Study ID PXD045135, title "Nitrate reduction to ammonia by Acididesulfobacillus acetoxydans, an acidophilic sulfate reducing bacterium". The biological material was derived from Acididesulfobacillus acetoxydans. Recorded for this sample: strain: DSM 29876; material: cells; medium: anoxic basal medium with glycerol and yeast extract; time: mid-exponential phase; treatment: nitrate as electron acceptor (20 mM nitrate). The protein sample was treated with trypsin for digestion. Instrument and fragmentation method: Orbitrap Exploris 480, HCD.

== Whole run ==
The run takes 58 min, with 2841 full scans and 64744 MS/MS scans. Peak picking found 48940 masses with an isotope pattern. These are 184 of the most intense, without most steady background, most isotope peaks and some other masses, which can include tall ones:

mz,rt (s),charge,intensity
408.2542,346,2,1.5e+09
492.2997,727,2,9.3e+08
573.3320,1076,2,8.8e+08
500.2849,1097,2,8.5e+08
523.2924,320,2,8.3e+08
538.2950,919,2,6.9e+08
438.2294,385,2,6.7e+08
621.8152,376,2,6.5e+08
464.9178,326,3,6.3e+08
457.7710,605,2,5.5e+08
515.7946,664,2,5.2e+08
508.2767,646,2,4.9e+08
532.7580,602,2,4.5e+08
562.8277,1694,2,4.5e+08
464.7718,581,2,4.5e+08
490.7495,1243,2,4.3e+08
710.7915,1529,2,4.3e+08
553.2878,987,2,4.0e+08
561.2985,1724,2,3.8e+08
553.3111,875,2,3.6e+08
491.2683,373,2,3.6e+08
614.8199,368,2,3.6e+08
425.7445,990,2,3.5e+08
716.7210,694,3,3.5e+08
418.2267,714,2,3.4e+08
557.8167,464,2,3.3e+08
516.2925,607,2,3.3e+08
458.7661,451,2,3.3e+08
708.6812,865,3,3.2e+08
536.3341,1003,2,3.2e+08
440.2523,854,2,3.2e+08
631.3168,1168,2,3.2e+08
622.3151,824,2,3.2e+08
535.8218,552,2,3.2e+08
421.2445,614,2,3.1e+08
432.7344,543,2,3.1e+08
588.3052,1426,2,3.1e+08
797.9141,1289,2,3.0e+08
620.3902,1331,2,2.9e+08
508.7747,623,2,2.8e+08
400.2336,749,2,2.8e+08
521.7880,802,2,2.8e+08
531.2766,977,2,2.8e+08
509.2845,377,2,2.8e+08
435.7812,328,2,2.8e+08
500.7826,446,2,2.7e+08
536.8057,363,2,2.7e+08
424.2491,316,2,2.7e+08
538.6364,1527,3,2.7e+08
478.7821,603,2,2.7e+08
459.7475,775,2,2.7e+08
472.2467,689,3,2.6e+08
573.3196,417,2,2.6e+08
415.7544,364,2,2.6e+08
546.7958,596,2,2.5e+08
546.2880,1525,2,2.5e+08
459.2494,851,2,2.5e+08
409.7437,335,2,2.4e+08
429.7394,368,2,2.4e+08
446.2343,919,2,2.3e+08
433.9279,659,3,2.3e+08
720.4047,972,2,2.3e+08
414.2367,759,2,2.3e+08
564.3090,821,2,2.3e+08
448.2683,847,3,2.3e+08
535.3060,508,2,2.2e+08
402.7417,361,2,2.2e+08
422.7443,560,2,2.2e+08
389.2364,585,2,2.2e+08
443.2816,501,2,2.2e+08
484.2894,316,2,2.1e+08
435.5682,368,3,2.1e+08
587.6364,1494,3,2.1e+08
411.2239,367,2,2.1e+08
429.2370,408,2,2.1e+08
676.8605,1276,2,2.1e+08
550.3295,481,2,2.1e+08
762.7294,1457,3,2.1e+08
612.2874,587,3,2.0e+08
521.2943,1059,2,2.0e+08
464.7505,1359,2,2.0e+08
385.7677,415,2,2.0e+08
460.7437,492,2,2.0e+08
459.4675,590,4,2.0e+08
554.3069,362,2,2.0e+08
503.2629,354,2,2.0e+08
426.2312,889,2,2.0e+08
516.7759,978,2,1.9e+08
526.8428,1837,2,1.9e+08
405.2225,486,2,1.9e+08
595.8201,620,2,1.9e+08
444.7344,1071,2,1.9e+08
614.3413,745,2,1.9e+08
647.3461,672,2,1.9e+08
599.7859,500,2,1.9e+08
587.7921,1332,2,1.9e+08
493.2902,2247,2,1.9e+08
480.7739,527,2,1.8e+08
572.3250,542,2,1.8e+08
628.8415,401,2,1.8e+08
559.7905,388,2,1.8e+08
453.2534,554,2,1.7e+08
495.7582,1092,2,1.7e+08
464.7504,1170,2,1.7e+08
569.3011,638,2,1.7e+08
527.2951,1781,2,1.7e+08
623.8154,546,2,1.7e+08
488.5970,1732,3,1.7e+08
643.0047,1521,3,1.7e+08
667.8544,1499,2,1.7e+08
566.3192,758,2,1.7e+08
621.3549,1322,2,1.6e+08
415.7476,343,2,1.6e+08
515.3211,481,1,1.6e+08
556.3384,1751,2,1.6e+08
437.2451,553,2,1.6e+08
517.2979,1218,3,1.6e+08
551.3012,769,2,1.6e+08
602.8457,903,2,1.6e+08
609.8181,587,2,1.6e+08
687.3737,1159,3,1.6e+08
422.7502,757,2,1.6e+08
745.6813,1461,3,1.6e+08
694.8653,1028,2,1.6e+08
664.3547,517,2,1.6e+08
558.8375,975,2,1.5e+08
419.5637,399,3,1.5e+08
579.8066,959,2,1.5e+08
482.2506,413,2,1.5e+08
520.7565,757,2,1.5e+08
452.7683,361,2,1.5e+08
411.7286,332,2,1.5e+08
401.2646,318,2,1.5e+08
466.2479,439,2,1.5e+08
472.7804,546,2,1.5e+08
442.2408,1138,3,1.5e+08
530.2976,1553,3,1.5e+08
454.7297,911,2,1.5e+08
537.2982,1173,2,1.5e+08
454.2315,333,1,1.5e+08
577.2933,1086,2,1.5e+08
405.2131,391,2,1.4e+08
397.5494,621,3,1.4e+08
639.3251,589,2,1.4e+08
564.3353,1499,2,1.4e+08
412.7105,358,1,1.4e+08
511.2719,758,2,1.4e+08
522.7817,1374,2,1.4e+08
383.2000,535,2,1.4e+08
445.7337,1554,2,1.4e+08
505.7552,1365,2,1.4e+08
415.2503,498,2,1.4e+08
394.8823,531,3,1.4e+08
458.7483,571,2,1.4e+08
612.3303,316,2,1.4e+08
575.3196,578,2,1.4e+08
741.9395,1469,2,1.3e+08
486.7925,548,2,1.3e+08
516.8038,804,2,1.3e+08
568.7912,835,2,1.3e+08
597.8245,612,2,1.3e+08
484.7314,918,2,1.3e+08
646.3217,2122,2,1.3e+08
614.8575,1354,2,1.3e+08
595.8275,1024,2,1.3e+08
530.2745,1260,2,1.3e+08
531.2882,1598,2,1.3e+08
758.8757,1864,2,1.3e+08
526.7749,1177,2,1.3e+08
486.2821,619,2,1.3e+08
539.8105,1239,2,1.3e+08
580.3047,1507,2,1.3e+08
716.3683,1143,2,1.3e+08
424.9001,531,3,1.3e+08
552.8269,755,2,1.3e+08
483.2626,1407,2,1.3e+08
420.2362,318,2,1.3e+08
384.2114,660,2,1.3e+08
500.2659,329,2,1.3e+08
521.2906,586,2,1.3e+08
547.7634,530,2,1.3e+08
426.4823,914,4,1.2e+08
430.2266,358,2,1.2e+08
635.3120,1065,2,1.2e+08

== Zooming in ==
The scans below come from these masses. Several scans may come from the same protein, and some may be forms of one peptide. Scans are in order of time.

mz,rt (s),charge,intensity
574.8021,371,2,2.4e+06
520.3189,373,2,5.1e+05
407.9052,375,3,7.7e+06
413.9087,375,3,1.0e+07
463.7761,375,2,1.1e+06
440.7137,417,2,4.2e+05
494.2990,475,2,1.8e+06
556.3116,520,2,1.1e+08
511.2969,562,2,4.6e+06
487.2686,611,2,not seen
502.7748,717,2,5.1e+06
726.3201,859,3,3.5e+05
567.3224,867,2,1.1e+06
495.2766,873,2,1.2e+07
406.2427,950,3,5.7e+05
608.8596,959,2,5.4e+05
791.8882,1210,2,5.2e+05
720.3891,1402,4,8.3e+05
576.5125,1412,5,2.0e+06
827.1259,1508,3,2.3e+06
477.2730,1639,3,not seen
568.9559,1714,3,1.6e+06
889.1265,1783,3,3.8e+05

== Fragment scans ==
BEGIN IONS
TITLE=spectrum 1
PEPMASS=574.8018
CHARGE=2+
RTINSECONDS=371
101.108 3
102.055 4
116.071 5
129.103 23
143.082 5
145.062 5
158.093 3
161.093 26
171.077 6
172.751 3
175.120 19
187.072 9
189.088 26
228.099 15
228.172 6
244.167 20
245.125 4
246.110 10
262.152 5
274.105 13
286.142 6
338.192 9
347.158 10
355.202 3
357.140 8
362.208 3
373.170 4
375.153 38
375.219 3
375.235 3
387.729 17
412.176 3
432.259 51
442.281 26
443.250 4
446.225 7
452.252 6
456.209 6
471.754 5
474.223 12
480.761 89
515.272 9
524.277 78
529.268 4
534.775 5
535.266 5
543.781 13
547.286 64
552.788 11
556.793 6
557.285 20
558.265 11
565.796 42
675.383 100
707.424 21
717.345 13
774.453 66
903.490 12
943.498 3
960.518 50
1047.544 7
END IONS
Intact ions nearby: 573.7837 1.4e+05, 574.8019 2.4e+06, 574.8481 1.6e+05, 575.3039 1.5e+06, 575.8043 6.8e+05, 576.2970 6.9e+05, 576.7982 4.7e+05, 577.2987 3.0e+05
Interpretation: STGEVVINSSR
ID confidence: 0.99
Source protein: Aldehyde oxidase/xanthine dehydrogenase, molybdopterin binding (DEACI_0992, A0A8S0X3W8)
Matched peaks: immonium E 102.055, y1-NH3 158.093, a2 161.093, b2-H2O 171.077, y1 175.120, int GE 187.072, b2 189.088, b3-H2O 228.099, y2-NH3 245.125, b3 246.110, y2 262.152, int GEV 286.142, y6(2+) 338.192, a4 347.158, b4-H2O 357.140, b4 375.153, y7(2+) 387.729, y8-H2O(2+) 443.250, a5 446.225, y8(2+) 452.252, b5-H2O 456.209, y9-H2O(2+) 471.754, b5 474.223, y9(2+) 480.761, prec-H2O(2+) 565.796, y6 675.383, y7 774.453, y8 903.490, y9-NH3 943.498, y9 960.518

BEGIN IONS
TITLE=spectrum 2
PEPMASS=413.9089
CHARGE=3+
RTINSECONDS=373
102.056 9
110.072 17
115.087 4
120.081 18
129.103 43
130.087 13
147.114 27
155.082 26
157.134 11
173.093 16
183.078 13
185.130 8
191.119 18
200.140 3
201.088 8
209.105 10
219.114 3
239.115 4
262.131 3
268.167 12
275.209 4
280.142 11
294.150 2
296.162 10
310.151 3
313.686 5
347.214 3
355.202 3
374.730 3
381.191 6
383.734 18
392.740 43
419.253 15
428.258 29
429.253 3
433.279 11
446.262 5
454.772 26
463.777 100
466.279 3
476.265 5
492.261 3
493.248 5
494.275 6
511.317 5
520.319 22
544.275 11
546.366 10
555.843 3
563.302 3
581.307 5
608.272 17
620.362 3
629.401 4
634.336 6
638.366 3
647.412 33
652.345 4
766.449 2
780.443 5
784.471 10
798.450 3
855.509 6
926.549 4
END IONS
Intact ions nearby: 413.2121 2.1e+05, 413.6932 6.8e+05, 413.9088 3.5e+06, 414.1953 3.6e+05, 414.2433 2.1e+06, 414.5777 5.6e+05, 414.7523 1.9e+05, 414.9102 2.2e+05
Interpretation: EAIAAHTLSAKK
ID confidence: 0.99
Source protein: Ferritin-related protein (DEACI_2869, A0A8S0XC94)
Matched peaks: a1 102.056, immonium H 110.072, y1-H2O 129.103, y1-NH3 130.087, y1 147.114, int AI-CO 157.134, a2 173.093, b2-H2O 183.078, int AI 185.130, int AK 200.140, b2 201.088, int AH 209.105, int HT 239.115, y2 275.209, int AAH 280.142, b3-H2O 296.162, int AHT 310.151, y10(3+) 347.214, int AAHT 381.191, y7-H2O(2+) 383.734, y7(2+) 392.740, y8-H2O(2+) 419.253, y8(2+) 428.258, y4 433.279, y9-H2O(2+) 454.772, y9(2+) 463.777, y10-H2O(2+) 511.317, y10(2+) 520.319, y5 546.366, y11(2+) 555.843, prec(2+) 620.362, y6-H2O 629.401, y6 647.412, y7 784.471, y8 855.509, y9 926.549

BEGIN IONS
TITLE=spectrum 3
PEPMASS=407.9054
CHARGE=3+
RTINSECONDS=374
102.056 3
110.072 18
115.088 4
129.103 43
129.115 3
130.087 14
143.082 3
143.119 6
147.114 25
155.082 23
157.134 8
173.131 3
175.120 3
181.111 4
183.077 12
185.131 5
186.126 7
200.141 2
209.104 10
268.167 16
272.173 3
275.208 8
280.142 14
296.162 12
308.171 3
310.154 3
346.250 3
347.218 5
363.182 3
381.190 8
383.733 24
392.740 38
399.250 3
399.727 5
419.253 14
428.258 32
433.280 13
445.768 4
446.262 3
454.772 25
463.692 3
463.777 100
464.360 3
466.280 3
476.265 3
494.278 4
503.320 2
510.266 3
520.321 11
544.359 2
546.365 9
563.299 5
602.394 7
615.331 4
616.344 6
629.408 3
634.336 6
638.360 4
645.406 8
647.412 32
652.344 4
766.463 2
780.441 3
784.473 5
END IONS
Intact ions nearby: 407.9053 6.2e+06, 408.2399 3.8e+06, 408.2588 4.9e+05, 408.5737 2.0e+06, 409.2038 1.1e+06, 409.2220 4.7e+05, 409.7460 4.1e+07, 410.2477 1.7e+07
Compared with scan 2, the neutral mass is about 18.01 Da lighter. Recurring here: scan 2's y5, y6, y7, y7(2+), y8(2+), y9(2+), y10(2+) and y10(3+). Moved by the same mass: scan 2's b2 to 183.077.
Interpretation: (pyro)-EAIAAHTLSAKK
ID confidence: 0.75
Competing matches: other (0.25)
Source protein: Ferritin-related protein (DEACI_2869, A0A8S0XC94), if the peptide is right
Matched peaks: immonium E 102.056, immonium H 110.072, int AA-CO 115.088, y1-H2O 129.103, y1-NH3 130.087, int AA 143.082, y1 147.114, a2 155.082, int AI-CO 157.134, int AH-CO 181.111, b2 183.077, int AI 185.131, int AK 200.141, int AH 209.104, a3 268.167, y2 275.208, int AAH 280.142, b3 296.162, int AHT 310.154, y3 346.250, y10(3+) 347.218, int AAHT 381.190, y7-H2O(2+) 383.733, y7(2+) 392.740, y8-H2O(2+) 419.253, y8(2+) 428.258, y4 433.280, y9-H2O(2+) 454.772, y9(2+) 463.777, y10(2+) 520.321, y5 546.365, y6-H2O 629.408, y6 647.412, y7-H2O 766.463, y7 784.473

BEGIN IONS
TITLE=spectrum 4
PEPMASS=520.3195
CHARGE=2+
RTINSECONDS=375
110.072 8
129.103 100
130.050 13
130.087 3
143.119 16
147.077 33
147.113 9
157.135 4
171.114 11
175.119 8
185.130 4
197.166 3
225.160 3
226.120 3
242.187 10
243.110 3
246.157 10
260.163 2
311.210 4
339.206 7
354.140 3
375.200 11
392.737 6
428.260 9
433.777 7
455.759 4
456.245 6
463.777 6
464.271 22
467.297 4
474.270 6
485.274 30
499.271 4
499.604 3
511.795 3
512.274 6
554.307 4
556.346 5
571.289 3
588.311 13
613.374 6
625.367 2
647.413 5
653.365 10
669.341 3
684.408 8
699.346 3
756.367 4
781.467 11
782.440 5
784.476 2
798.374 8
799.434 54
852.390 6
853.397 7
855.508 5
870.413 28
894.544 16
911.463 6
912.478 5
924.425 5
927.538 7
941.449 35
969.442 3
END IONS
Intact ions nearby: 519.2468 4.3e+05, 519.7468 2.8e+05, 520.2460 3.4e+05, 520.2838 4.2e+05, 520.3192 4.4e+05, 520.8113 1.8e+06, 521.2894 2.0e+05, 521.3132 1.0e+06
Compared with scan 2, this peptide measures about 200.08 Da lighter. The two peak together, so the shorter may have broken off the longer in the ion source. Shared peaks include that scan's y1, y6, y7, y7(2+), y8, y8(2+) and y9(2+).
Interpretation: IAAHTLSAKK
ID confidence: 0.85
Competing matches: other (0.15)
Source protein: Ferritin-related protein (DEACI_2869, A0A8S0XC94)
Matched peaks: immonium H 110.072, y1-H2O 129.103, y1-NH3 130.087, y1 147.113, a2 157.135, b2 185.130, y7(2+) 392.737, y8(2+) 428.260, y9(2+) 463.777, y6 647.413, y7 784.476, y8 855.508

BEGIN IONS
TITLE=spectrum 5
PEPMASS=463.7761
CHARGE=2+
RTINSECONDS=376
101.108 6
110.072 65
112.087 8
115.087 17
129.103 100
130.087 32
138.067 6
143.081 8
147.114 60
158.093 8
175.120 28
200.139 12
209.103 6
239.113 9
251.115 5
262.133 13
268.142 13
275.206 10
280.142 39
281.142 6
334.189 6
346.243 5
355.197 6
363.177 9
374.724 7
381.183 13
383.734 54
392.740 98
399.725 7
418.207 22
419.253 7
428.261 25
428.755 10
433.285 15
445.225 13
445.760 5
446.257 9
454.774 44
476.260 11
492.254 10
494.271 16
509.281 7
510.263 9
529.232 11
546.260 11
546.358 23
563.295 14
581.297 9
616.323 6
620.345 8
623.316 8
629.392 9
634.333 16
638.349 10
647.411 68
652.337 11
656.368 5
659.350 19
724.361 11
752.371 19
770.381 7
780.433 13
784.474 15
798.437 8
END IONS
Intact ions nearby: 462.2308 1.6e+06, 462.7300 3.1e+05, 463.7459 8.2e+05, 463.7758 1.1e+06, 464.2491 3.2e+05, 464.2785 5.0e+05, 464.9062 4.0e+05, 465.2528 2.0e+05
Against scan 4, the neutral mass is about 113.09 Da lighter. The two peak together, so the shorter may have broken off the longer in the ion source. The peaks in common include that scan's y1, y6, y7, y7(2+) and y8(2+).
Interpretation: AAHTLSAKK
ID confidence: 0.99
Source protein: Ferritin-related protein (DEACI_2869, A0A8S0XC94)
Matched peaks: immonium K 101.108, immonium H 110.072, a2 115.087, y1-H2O 129.103, y1-NH3 130.087, b2 143.081, y1 147.114, int AK 200.139, int AH 209.103, int HT 239.113, b3-H2O 262.133, y2 275.206, b3 280.142, y3 346.243, b4-H2O 363.177, b4 381.183, y7-H2O(2+) 383.734, y7(2+) 392.740, y8-H2O(2+) 419.253, y8(2+) 428.261, y4 433.285, prec-H2O(2+) 454.774, b5-H2O 476.260, b5 494.271, y5 546.358, b6-H2O 563.295, b6 581.297, y6-H2O 629.392, b7-H2O 634.333, y6 647.411, b7 652.337, b8 780.433, y7 784.474

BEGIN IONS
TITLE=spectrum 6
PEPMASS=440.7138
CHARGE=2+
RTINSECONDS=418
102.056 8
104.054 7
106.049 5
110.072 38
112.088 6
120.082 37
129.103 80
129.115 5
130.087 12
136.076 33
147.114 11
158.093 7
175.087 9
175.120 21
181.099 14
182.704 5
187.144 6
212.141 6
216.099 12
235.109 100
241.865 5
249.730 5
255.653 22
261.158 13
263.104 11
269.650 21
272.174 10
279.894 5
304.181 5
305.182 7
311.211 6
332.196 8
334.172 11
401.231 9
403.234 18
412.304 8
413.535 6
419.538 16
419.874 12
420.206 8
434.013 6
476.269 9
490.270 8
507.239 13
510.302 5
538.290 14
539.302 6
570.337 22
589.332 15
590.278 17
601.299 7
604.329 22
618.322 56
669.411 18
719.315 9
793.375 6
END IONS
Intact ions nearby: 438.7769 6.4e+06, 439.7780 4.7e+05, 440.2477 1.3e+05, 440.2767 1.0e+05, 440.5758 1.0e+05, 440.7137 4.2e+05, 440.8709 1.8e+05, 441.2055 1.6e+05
Interpretation: DFSQAANK
ID confidence: 0.99
Source protein: HI0933 protein (DEACI_2582, A0A8S0X5Y6)
Matched peaks: immonium F 120.082, y1-H2O 129.103, y1-NH3 130.087, y1 147.114, a2 235.109, y2 261.158, b2 263.104, y3 332.196, y4 403.234, y6-NH3 601.299, y6 618.322
Probable co-eluting peptide: RFPHEM(ox)SGGMR (3+, m/z 440.87): y1 175.120, b2 304.181, b3 401.231, y4 420.206, y5 507.239, b4 538.290

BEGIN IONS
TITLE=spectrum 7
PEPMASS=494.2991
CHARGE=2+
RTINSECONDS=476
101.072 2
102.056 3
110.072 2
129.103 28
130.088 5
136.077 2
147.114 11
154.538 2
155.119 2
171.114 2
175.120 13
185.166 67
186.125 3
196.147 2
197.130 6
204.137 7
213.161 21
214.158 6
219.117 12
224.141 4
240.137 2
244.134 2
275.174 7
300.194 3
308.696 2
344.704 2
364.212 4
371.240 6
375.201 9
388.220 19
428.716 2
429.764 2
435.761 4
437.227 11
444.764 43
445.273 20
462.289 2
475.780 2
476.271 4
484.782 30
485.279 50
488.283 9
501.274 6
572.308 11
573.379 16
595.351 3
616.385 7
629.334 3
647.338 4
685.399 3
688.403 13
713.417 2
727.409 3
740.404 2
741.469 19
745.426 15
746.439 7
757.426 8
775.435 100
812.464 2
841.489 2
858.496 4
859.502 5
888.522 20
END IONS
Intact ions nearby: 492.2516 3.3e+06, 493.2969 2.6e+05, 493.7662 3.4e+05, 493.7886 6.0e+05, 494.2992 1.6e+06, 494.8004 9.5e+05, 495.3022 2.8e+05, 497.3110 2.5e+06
Interpretation: VLSDKGLAGK
ID confidence: 0.99
Source protein: Rhamnose ABC transporter, rhamnose-binding protein (DEACI_1981, A0A8S0Y2X0)
Matched peaks: y1-H2O 129.103, y1-NH3 130.088, y1 147.114, int GL 171.114, a2 185.166, y2-H2O 186.125, y2 204.137, b2 213.161, y3 275.174, b3 300.194, y7(2+) 344.704, y8(2+) 388.220, y9-H2O(2+) 435.761, y9(2+) 444.764, y5 445.273, y6 573.379, y7 688.403, b7 713.417, y8-H2O 757.426, y8 775.435, b9 841.489, y9 888.522

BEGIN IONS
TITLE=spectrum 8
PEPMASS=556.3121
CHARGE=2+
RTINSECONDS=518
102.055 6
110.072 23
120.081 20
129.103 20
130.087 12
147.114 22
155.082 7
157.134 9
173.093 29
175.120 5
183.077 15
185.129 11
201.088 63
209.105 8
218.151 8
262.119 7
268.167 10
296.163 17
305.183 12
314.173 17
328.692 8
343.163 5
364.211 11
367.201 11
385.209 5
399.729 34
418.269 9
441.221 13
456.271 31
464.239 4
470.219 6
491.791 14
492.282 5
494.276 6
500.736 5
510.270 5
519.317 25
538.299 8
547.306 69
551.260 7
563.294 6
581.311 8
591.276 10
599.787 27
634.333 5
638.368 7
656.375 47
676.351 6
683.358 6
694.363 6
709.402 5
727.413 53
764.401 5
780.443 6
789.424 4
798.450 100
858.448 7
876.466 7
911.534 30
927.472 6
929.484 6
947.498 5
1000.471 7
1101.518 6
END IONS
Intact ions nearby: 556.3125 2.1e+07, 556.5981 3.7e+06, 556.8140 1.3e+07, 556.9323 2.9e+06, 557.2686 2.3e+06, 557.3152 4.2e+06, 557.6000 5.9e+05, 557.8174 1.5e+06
Relative to scan 2, the neutral mass is about 128.10 Da lighter. Recurring here: that scan's b2 and y1. Shifted by that mass, divided by the ion's charge: that scan's y4 to 305.183 (y3 here), y5 to 418.269 (y4 here), y6 to 519.317 (y5 here), y7 to 656.375 (y6 here), y7(2+) to 328.692 (y6(2+) here).
Interpretation: EAIAAHTLSAK
ID confidence: 0.99
Source protein: Ferritin-related protein (DEACI_2869, A0A8S0XC94)
Matched peaks: a1 102.055, immonium H 110.072, y1-H2O 129.103, y1-NH3 130.087, y1 147.114, int AI-CO 157.134, a2 173.093, b2-H2O 183.077, int AI 185.129, b2 201.088, int AH 209.105, y2 218.151, b3-H2O 296.163, y3 305.183, b3 314.173, y6(2+) 328.692, y7(2+) 364.211, b4-H2O 367.201, b4 385.209, y8(2+) 399.729, y4 418.269, y9(2+) 456.271, y10(2+) 491.791, y5 519.317, prec-H2O(2+) 547.306, y6-H2O 638.368, y6 656.375, b7-H2O 676.351, y7-H2O 709.402, y7 727.413, y8-H2O 780.443, b8-H2O 789.424, y8 798.450, b9-H2O 876.466, y9 911.534, b10-H2O 947.498

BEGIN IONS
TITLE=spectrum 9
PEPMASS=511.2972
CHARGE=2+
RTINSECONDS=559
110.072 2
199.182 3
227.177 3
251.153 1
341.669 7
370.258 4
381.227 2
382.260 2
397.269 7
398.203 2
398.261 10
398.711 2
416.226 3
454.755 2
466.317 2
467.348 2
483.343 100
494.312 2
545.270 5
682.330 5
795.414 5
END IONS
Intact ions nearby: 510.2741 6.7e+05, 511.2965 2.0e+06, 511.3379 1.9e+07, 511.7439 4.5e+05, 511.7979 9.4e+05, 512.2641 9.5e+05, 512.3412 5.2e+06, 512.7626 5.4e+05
Interpretation: ILLHEGSPR
ID confidence: 0.99
Source protein: 4Fe-4S ferredoxin iron-sulfur binding domain protein (DEACI_2581, A0A8S0WZM8)
Matched peaks: immonium H 110.072, a2 199.182, b2 227.177, y6(2+) 341.669, y4 416.226, y8(2+) 454.755, y5 545.270, y6 682.330, y7 795.414

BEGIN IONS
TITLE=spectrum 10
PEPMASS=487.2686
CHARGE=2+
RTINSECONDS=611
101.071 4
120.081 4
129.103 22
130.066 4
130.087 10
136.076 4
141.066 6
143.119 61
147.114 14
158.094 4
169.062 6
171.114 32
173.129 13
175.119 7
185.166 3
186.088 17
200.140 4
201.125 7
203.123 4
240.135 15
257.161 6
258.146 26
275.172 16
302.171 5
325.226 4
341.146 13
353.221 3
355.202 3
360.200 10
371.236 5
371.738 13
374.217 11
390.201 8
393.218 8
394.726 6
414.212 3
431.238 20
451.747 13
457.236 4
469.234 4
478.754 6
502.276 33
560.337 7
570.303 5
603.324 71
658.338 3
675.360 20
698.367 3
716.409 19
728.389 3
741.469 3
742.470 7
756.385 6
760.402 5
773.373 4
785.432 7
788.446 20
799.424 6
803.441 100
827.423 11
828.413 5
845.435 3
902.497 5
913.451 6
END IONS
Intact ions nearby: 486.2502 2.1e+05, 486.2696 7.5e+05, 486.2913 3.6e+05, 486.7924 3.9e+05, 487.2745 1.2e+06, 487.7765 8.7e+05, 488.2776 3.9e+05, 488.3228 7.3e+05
Interpretation: ANIDRWAK
ID confidence: 0.99
Source protein: Rhamnose ABC transporter, rhamnose-binding protein (DEACI_1981, A0A8S0Y2X0)
Matched peaks: y1-H2O 129.103, y1-NH3 130.087, y1 147.114, a2 158.094, b2-NH3 169.062, b2 186.088, y2-H2O 200.140, y2-NH3 201.125, y6(2+) 394.726, b7(2+) 414.212, y7(2+) 451.747, prec-NH3(2+) 478.754, y4 560.337, b5 570.303, y5-NH3 658.338, y5 675.360, a6 728.389, b6 756.385, y6 788.446, a7 799.424, b7 827.423, y7 902.497
Probable co-eluting peptide: AVSLTAAGQR (2+, m/z 487.27): b2 171.114, y1 175.119, b3 258.146, y3 360.200, y4 431.238, y5 502.276, y6 603.324, y7 716.409, y8 803.441

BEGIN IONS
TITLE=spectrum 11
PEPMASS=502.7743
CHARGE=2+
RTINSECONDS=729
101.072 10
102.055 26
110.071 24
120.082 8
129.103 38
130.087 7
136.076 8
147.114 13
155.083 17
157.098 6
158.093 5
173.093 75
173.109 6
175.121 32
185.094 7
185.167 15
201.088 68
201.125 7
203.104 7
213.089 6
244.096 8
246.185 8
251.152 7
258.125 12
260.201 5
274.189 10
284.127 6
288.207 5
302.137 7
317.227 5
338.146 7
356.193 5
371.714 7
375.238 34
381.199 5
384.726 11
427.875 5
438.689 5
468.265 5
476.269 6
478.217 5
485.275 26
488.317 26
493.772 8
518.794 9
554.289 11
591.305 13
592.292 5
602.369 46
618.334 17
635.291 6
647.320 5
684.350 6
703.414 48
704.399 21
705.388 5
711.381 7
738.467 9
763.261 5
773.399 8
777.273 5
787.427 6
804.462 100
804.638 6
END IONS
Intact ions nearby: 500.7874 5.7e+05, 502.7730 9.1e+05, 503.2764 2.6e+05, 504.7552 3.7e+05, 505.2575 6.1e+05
Interpretation: AETTNISIR
ID confidence: 0.99
Source protein: RelB antitoxin (DEACI_0183, A0A8S0XUL9)
Matched peaks: immonium E 102.055, y1-NH3 158.093, a2 173.093, y1 175.121, int TT-H2O 185.094, b2 201.088, int IS 201.125, int TT 203.104, b3-H2O 284.127, y2 288.207, b3 302.137, y3 375.238, y4 488.317, prec-H2O(2+) 493.772, y5 602.369, y6 703.414, y7-NH3 787.427, y7 804.462

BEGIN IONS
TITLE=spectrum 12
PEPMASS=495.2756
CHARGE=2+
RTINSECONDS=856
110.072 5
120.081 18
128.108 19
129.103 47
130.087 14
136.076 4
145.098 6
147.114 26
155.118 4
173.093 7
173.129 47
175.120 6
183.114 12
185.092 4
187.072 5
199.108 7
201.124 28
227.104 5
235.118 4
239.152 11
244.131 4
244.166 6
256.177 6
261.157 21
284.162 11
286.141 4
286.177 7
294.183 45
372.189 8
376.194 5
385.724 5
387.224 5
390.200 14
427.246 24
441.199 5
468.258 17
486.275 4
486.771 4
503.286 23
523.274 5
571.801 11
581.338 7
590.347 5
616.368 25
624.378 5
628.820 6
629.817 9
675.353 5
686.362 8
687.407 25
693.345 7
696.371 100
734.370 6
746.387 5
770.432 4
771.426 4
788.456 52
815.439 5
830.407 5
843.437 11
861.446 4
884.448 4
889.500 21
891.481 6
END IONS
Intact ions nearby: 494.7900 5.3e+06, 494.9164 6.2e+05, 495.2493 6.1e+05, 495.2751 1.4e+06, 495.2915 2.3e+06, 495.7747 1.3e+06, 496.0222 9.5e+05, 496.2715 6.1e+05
Interpretation: VRPDIDFK
ID confidence: 0.99
Source protein: HTH-type transcriptional regulator CysL (DEACI_0679, A0A8S0X3E7)
Matched peaks: immonium F 120.081, y1-H2O 129.103, y1-NH3 130.087, y1 147.114, b2-NH3 239.152, b2 256.177, y2 294.183, int PDID 441.199, b4 468.258, prec-H2O(2+) 486.275, b5 581.338, b6 696.371, y6 734.370, a7 815.439, b7 843.437
Probable co-eluting peptide: VTTALLENK (2+, m/z 494.79): b2 201.124, y2 261.157, y3 390.200, y4 503.286, y5 616.368, y6 687.407, y7 788.456, y8 889.500

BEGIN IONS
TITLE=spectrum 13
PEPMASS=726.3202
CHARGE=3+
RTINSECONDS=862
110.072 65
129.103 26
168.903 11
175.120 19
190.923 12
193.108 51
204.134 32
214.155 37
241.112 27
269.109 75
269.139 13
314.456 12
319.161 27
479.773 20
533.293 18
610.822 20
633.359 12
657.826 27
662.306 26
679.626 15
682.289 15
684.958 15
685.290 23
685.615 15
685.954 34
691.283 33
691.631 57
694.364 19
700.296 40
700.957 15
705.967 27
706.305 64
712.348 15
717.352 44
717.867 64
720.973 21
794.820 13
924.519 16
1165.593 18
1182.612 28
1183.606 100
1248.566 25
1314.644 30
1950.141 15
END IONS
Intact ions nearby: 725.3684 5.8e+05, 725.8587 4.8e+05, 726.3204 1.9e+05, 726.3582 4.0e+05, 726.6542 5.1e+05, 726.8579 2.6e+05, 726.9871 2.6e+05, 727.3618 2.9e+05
Interpretation: unidentified

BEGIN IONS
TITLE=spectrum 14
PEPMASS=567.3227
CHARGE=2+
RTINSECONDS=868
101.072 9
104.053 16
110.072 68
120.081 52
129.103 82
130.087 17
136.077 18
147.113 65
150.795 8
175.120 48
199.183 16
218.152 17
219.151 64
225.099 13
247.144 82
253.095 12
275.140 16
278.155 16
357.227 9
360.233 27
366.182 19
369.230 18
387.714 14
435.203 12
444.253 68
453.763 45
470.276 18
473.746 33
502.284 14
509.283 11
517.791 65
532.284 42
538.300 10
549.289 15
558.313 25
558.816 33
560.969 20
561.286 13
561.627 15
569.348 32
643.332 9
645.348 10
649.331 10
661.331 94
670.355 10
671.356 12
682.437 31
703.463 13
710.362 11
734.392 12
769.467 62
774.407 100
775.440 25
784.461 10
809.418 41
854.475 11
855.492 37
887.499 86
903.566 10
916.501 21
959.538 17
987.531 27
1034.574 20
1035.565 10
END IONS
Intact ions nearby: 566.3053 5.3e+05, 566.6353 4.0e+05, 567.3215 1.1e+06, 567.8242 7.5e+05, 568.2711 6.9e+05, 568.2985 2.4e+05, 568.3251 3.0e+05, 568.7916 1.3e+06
Interpretation: VFLIEKNDR
ID confidence: 0.99
Source protein: HI0933 protein (DEACI_2582, A0A8S0X5Y6)
Matched peaks: immonium F 120.081, y1 175.120, a2 219.151, b2 247.144, b3 360.233, y6(2+) 387.714, y7(2+) 444.253, y8-NH3(2+) 509.283, y8(2+) 517.791, y4 532.284, prec-H2O(2+) 558.313, prec-NH3(2+) 558.816, y5-H2O 643.332, y5 661.331, y6 774.407, y7 887.499, b8 959.538, y8 1034.574

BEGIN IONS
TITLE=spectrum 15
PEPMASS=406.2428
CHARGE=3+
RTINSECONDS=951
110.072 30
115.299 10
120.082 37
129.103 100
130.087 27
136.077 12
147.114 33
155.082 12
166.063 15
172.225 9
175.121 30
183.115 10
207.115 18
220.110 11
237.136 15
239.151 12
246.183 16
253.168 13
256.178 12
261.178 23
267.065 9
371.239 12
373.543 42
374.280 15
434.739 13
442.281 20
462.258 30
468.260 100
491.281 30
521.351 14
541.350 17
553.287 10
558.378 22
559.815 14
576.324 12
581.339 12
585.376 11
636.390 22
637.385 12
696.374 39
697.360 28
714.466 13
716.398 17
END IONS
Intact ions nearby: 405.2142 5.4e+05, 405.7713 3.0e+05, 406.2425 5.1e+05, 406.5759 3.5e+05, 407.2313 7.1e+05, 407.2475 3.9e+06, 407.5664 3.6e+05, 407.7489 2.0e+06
Relative to scan 12, this peptide measures about 227.17 Da heavier. The peaks in common include scan 12's b2, b4, b5, b6 and y1. Moved by the same mass: that scan's y2 to 521.351 (y4 here).
Interpretation: VRPDIDFKVK
ID confidence: 0.99
Source protein: HTH-type transcriptional regulator CysL (DEACI_0679, A0A8S0X3E7)
Matched peaks: immonium F 120.082, y1-H2O 129.103, y1-NH3 130.087, y1 147.114, b2-NH3 239.151, y2 246.183, b2 256.178, y4(2+) 261.178, y3 374.280, b4 468.260, y4 521.351, b5 581.339, b6 696.374

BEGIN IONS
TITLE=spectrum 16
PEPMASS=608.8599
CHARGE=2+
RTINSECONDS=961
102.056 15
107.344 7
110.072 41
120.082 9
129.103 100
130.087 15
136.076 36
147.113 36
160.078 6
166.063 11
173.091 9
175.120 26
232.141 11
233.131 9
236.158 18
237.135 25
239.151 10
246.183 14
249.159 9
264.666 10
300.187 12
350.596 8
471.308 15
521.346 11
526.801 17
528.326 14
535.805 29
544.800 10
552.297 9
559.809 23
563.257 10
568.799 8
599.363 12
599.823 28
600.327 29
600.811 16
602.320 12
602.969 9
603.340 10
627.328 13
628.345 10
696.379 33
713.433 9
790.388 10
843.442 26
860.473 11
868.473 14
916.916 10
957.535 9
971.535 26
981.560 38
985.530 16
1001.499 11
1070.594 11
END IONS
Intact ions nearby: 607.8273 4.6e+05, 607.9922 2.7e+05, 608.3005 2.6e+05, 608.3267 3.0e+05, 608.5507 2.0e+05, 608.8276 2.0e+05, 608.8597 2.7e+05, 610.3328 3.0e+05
Same neutral mass as scan 15, at another charge and at about the same time. Shared peaks include scan 15's b6, y1, y2 and y4.
Interpretation: VRPDIDFKVK
ID confidence: 0.90
Source protein: HTH-type transcriptional regulator CysL (DEACI_0679, A0A8S0X3E7)
Matched peaks: immonium F 120.082, y1-H2O 129.103, y1-NH3 130.087, y1 147.113, b2-NH3 239.151, y2 246.183, y4 521.346, b9-H2O(2+) 526.801, b9(2+) 535.805, b6 696.379, b7 843.442, b8 971.535, b9 1070.594
Probable co-eluting peptide: RLENGGYVESHWETGDAGPAKR (4+, m/z 608.05): y1 175.120, y4 471.308, y5 528.326, y6 599.363, b6 627.328, b7 790.388, y10 1001.499

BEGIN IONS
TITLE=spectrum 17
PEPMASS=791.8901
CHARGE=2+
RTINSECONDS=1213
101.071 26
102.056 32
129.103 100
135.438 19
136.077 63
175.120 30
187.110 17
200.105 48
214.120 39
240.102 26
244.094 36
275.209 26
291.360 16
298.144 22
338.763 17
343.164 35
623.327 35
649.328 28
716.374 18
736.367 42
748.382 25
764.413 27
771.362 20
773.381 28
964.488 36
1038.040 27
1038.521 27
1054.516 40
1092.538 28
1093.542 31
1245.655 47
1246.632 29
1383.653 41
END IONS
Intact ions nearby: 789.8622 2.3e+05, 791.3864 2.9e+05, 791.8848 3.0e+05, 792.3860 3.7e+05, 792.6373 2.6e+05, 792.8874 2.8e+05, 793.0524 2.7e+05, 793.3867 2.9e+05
Interpretation: AQYQQEVSMETIR
ID confidence: 0.99
Source protein: Non-specific lipid-transfer protein (DEACI_1866, A0A8S0VWT5)
Matched peaks: immonium Q 101.071, immonium E 102.056, immonium Y 136.077, y1 175.120, b2 200.105, y5 649.328, y6 736.367, y8 964.488, y9 1092.538, y9 13C 1093.542, y11 1383.653

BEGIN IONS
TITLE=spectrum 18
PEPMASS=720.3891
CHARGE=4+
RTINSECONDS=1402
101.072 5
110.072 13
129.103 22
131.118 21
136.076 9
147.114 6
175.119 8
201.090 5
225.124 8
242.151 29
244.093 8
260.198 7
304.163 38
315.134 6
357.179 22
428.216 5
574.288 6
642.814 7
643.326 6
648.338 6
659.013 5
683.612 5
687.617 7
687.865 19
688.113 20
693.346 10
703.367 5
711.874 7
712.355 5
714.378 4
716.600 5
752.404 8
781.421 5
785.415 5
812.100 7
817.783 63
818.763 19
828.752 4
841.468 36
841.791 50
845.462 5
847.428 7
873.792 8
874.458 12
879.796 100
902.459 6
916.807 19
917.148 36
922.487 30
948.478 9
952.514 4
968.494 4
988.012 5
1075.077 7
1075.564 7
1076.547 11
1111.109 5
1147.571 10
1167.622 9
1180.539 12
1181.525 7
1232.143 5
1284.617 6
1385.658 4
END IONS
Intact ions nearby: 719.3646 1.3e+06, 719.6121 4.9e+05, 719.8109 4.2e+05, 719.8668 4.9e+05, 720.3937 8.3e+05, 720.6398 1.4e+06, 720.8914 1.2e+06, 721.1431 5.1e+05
Interpretation: IQDAPVYRPLNILTHAQTAQTKDER
ID confidence: 0.99
Source protein: HTH-type transcriptional regulator CysL (DEACI_0679, A0A8S0X3E7)
Matched peaks: immonium Q 101.072, immonium H 110.072, immonium Y 136.076, y1 175.119, y3-H2O(2+) 201.090, b2-NH3 225.124, b2 242.151, int QD 244.093, y2 304.163, b3 357.179, b4 428.216, y10(2+) 574.288, y11(2+) 642.814, y5 648.338, y12(2+) 693.346, y19(3+) 752.404, y20(3+) 785.415, y21(3+) 817.783, y22(3+) 841.468, y7 847.428, y23(3+) 879.796, y24(3+) 922.487, y8 948.478, y9 1076.547, y10 1147.571, y11 1284.617, y12 1385.658

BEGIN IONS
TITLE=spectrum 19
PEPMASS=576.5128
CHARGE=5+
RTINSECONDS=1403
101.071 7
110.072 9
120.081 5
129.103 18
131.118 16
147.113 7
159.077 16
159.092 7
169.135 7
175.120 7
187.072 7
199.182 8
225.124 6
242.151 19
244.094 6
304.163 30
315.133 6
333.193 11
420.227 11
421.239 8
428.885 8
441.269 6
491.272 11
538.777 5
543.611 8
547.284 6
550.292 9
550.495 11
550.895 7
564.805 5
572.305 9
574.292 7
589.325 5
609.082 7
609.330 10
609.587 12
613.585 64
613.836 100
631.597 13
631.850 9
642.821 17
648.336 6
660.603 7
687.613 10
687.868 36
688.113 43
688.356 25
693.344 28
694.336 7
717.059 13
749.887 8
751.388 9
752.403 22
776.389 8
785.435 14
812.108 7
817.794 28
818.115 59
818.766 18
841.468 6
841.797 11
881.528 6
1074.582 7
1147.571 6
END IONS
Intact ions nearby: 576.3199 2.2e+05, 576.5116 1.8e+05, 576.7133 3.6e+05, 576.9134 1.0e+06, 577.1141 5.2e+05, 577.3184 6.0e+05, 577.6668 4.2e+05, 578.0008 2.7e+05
The same neutral mass as scan 18, in a different charge state and at about the same time. The peaks in common include scan 18's y2, y5, y10, y10(2+), y11(2+), y12(2+), y19(3+) and y22(3+).
Interpretation: IQDAPVYRPLNILTHAQTAQTKDER
ID confidence: 0.99
Source protein: HTH-type transcriptional regulator CysL (DEACI_0679, A0A8S0X3E7)
Matched peaks: immonium Q 101.071, immonium H 110.072, y1 175.120, b2-NH3 225.124, b2 242.151, y2 304.163, int QDA 315.133, y11(3+) 428.885, y9(2+) 538.777, y4 547.284, y10(2+) 574.292, y11(2+) 642.821, y5 648.336, y12(2+) 693.344, y13(2+) 749.887, y19(3+) 752.403, y6 776.389, y20(3+) 785.435, y22(3+) 841.468, y22(3+) 13C 841.797, y10 1147.571

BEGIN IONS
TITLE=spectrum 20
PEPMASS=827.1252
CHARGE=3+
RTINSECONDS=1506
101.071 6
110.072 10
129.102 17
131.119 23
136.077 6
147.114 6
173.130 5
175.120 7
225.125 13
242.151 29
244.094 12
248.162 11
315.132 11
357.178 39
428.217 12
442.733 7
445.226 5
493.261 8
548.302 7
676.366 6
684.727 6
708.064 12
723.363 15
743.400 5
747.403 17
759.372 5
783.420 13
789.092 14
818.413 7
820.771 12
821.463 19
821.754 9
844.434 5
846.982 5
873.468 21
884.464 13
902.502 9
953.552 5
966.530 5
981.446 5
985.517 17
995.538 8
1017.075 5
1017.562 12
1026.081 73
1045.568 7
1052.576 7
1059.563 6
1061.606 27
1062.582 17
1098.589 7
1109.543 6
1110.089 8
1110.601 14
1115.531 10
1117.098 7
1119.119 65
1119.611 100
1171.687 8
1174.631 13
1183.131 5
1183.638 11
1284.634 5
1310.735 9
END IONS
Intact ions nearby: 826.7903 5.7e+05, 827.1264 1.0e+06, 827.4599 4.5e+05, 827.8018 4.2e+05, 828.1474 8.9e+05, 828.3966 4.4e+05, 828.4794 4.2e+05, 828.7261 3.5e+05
Interpretation: IQDAPVYRPLNILTHAQTAQTK at M+1
ID confidence: 0.85
Competing matches: other (0.15)
Source protein: HTH-type transcriptional regulator CysL (DEACI_0679, A0A8S0X3E7)
Matched peaks: immonium Q 101.071, immonium H 110.072, y1-H2O 129.102, immonium Y 136.077, y1 147.114, b2-NH3 225.125, b2 242.151, int QD 244.094, y2 248.162, int QDA 315.132, b3 357.178, b4 428.217, y8(2+) 442.733, y9(2+) 493.261, y5 548.302, y6 676.366, y19(3+) 708.064, y7 747.403, y21(3+) 789.092, y8 884.464, y9 985.517, y18-H2O(2+) 1017.075, y18-NH3(2+) 1017.562, y18(2+) 1026.081, y19-H2O(2+) 1052.576, y19(2+) 1061.606, y10 1098.589, y20-H2O(2+) 1110.089, y20-NH3(2+) 1110.601, y20(2+) 1119.119, y20(2+) 13C 1119.611, y21-NH3(2+) 1174.631, y21(2+) 1183.131, y21(2+) 13C 1183.638

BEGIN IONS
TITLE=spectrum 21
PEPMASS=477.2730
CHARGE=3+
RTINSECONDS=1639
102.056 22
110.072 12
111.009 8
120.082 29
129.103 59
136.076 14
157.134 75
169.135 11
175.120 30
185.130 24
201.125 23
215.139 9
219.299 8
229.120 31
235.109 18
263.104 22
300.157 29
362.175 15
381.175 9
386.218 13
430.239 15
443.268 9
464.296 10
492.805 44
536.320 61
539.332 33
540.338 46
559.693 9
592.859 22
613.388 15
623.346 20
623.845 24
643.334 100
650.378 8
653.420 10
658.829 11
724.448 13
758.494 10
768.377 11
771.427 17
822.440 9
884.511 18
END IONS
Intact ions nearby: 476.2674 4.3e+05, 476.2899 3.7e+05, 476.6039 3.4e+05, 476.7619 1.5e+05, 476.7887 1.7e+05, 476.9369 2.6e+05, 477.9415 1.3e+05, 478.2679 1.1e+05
Interpretation: ALDFVLKPFSHR
ID confidence: 0.99
Source protein: 4Fe-4S ferredoxin iron-sulfur binding domain protein (DEACI_2581, A0A8S0WZM8)
Matched peaks: immonium H 110.072, immonium F 120.082, a2 157.134, y1 175.120, b2 185.130, b3 300.157, int DFV 362.175, y6(2+) 386.218, y10(2+) 623.346, y10(2+) 13C 623.845, y5 643.334, y6 771.427

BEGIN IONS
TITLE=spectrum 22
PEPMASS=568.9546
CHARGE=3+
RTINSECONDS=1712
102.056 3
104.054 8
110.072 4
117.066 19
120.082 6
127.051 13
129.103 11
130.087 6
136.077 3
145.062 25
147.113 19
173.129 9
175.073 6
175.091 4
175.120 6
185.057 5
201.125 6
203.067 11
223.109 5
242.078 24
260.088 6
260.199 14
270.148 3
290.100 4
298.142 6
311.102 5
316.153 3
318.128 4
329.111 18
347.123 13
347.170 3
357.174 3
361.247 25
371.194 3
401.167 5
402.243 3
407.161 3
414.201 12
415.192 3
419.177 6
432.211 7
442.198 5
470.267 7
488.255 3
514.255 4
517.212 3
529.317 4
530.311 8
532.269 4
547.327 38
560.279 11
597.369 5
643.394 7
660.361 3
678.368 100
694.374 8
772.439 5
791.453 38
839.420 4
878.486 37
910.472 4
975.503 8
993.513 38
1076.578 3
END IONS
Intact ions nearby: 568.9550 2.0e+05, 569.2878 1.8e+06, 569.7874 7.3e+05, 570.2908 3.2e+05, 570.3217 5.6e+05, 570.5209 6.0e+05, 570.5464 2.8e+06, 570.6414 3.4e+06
Interpretation: MQEQITAMELQNLR
ID confidence: 0.90
Source protein: Ferritin-related protein (DEACI_2869, A0A8S0XC94)
Matched peaks: immonium E 102.056, immonium M 104.054, y1 175.120, b4 517.212, y4 530.311, y5 643.394, y6 772.439
Probable co-eluting peptide: GSDSIMWTLK (2+, m/z 569.29): b2 145.062, y1 147.113, b3 260.088, y2 260.199, b4 347.123, y3 361.247, y4 547.327, y5 678.368, y6 791.453, y7 878.486, y8 993.513

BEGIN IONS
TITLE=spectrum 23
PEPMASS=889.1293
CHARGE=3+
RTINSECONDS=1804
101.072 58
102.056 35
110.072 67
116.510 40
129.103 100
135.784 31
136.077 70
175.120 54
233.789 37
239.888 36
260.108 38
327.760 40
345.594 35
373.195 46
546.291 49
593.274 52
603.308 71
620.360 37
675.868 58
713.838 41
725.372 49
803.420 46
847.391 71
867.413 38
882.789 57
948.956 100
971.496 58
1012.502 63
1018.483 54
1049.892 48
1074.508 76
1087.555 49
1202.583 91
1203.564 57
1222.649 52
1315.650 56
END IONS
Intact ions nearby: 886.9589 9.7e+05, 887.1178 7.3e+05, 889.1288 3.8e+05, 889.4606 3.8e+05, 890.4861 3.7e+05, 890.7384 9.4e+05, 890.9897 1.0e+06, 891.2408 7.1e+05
Interpretation: KLHMSQPSISLQIQNLEDHYGAR
ID confidence: 0.90
Source protein: HTH-type transcriptional regulator CysL (DEACI_0679, A0A8S0X3E7)
Matched peaks: immonium Q 101.072, immonium E 102.056, immonium H 110.072, immonium Y 136.077, y1 175.120, b10-H2O(2+) 546.291, y10-NH3(2+) 593.274, y5 603.308, b12(2+) 675.868, y12-NH3(2+) 713.838, b6 725.372, y7 847.391, y9 1074.508, y10 1202.583, y21-H2O(2+) 1203.564, b11 1222.649, y11 1315.650

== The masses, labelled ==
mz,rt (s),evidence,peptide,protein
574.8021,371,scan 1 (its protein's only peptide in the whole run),STGEVVINSSR,"Aldehyde oxidase/xanthine dehydrogenase, molybdopterin binding (A0A8S0X3W8) (rests on one peptide)"
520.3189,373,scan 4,IAAHTLSAKK,Ferritin-related protein (A0A8S0XC94)
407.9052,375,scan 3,(pyro)-EAIAAHTLSAKK (uncertain),"Ferritin-related protein (A0A8S0XC94), if the peptide is right"
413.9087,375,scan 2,EAIAAHTLSAKK,Ferritin-related protein (A0A8S0XC94)
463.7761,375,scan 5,AAHTLSAKK,Ferritin-related protein (A0A8S0XC94)
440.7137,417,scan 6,DFSQAANK,HI0933 protein (A0A8S0X5Y6)
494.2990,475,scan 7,VLSDKGLAGK,"Rhamnose ABC transporter, rhamnose-binding protein (A0A8S0Y2X0)"
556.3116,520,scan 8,EAIAAHTLSAK,Ferritin-related protein (A0A8S0XC94)
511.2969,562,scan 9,ILLHEGSPR,4Fe-4S ferredoxin iron-sulfur binding domain protein (A0A8S0WZM8)
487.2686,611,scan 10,ANIDRWAK,"Rhamnose ABC transporter, rhamnose-binding protein (A0A8S0Y2X0)"
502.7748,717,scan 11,AETTNISIR,RelB antitoxin (A0A8S0XUL9)
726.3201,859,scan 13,unassigned,-
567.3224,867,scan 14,VFLIEKNDR,HI0933 protein (A0A8S0X5Y6)
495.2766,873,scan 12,VRPDIDFK,HTH-type transcriptional regulator CysL (A0A8S0X3E7)
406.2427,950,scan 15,VRPDIDFKVK,HTH-type transcriptional regulator CysL (A0A8S0X3E7)
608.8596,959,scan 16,VRPDIDFKVK,HTH-type transcriptional regulator CysL (A0A8S0X3E7)
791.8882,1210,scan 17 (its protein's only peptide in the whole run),AQYQQEVSMETIR,Non-specific lipid-transfer protein (A0A8S0VWT5) (rests on one peptide)
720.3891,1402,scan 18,IQDAPVYRPLNILTHAQTAQTKDER,HTH-type transcriptional regulator CysL (A0A8S0X3E7)
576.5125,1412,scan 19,IQDAPVYRPLNILTHAQTAQTKDER,HTH-type transcriptional regulator CysL (A0A8S0X3E7)
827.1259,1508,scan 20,IQDAPVYRPLNILTHAQTAQTK at M+1,HTH-type transcriptional regulator CysL (A0A8S0X3E7)
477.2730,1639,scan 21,ALDFVLKPFSHR,4Fe-4S ferredoxin iron-sulfur binding domain protein (A0A8S0WZM8)
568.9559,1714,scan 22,MQEQITAMELQNLR,Ferritin-related protein (A0A8S0XC94)
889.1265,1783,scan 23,KLHMSQPSISLQIQNLEDHYGAR,HTH-type transcriptional regulator CysL (A0A8S0X3E7)

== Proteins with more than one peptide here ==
- Scans 2, 4, 5, 8 and 22: 5 peptides of Ferritin-related protein (DEACI_2869, A0A8S0XC94). These scans cover residues 1-26 of its 62 residues. Scan 3 may belong here too.
- Scans 6 and 14: 2 peptides of HI0933 protein (DEACI_2582, A0A8S0X5Y6). These scans cover residues 29-37 and 286-293 of its 419 residues.
- Scans 7 and 10: 2 peptides of Rhamnose ABC transporter, rhamnose-binding protein (DEACI_1981, A0A8S0Y2X0). These scans cover residues 250-259 and 346-353 of its 355 residues.
- Scans 9 and 21: 2 peptides of 4Fe-4S ferredoxin iron-sulfur binding domain protein (DEACI_2581, A0A8S0WZM8). These scans cover residues 283-294 and 300-308 of its 347 residues.
- Scans 12, 15, 16, 18, 19, 20 and 23: 5 peptides of HTH-type transcriptional regulator CysL (DEACI_0679, A0A8S0X3E7). These scans cover residues 24-46, 116-125 and 263-287 of its 318 residues.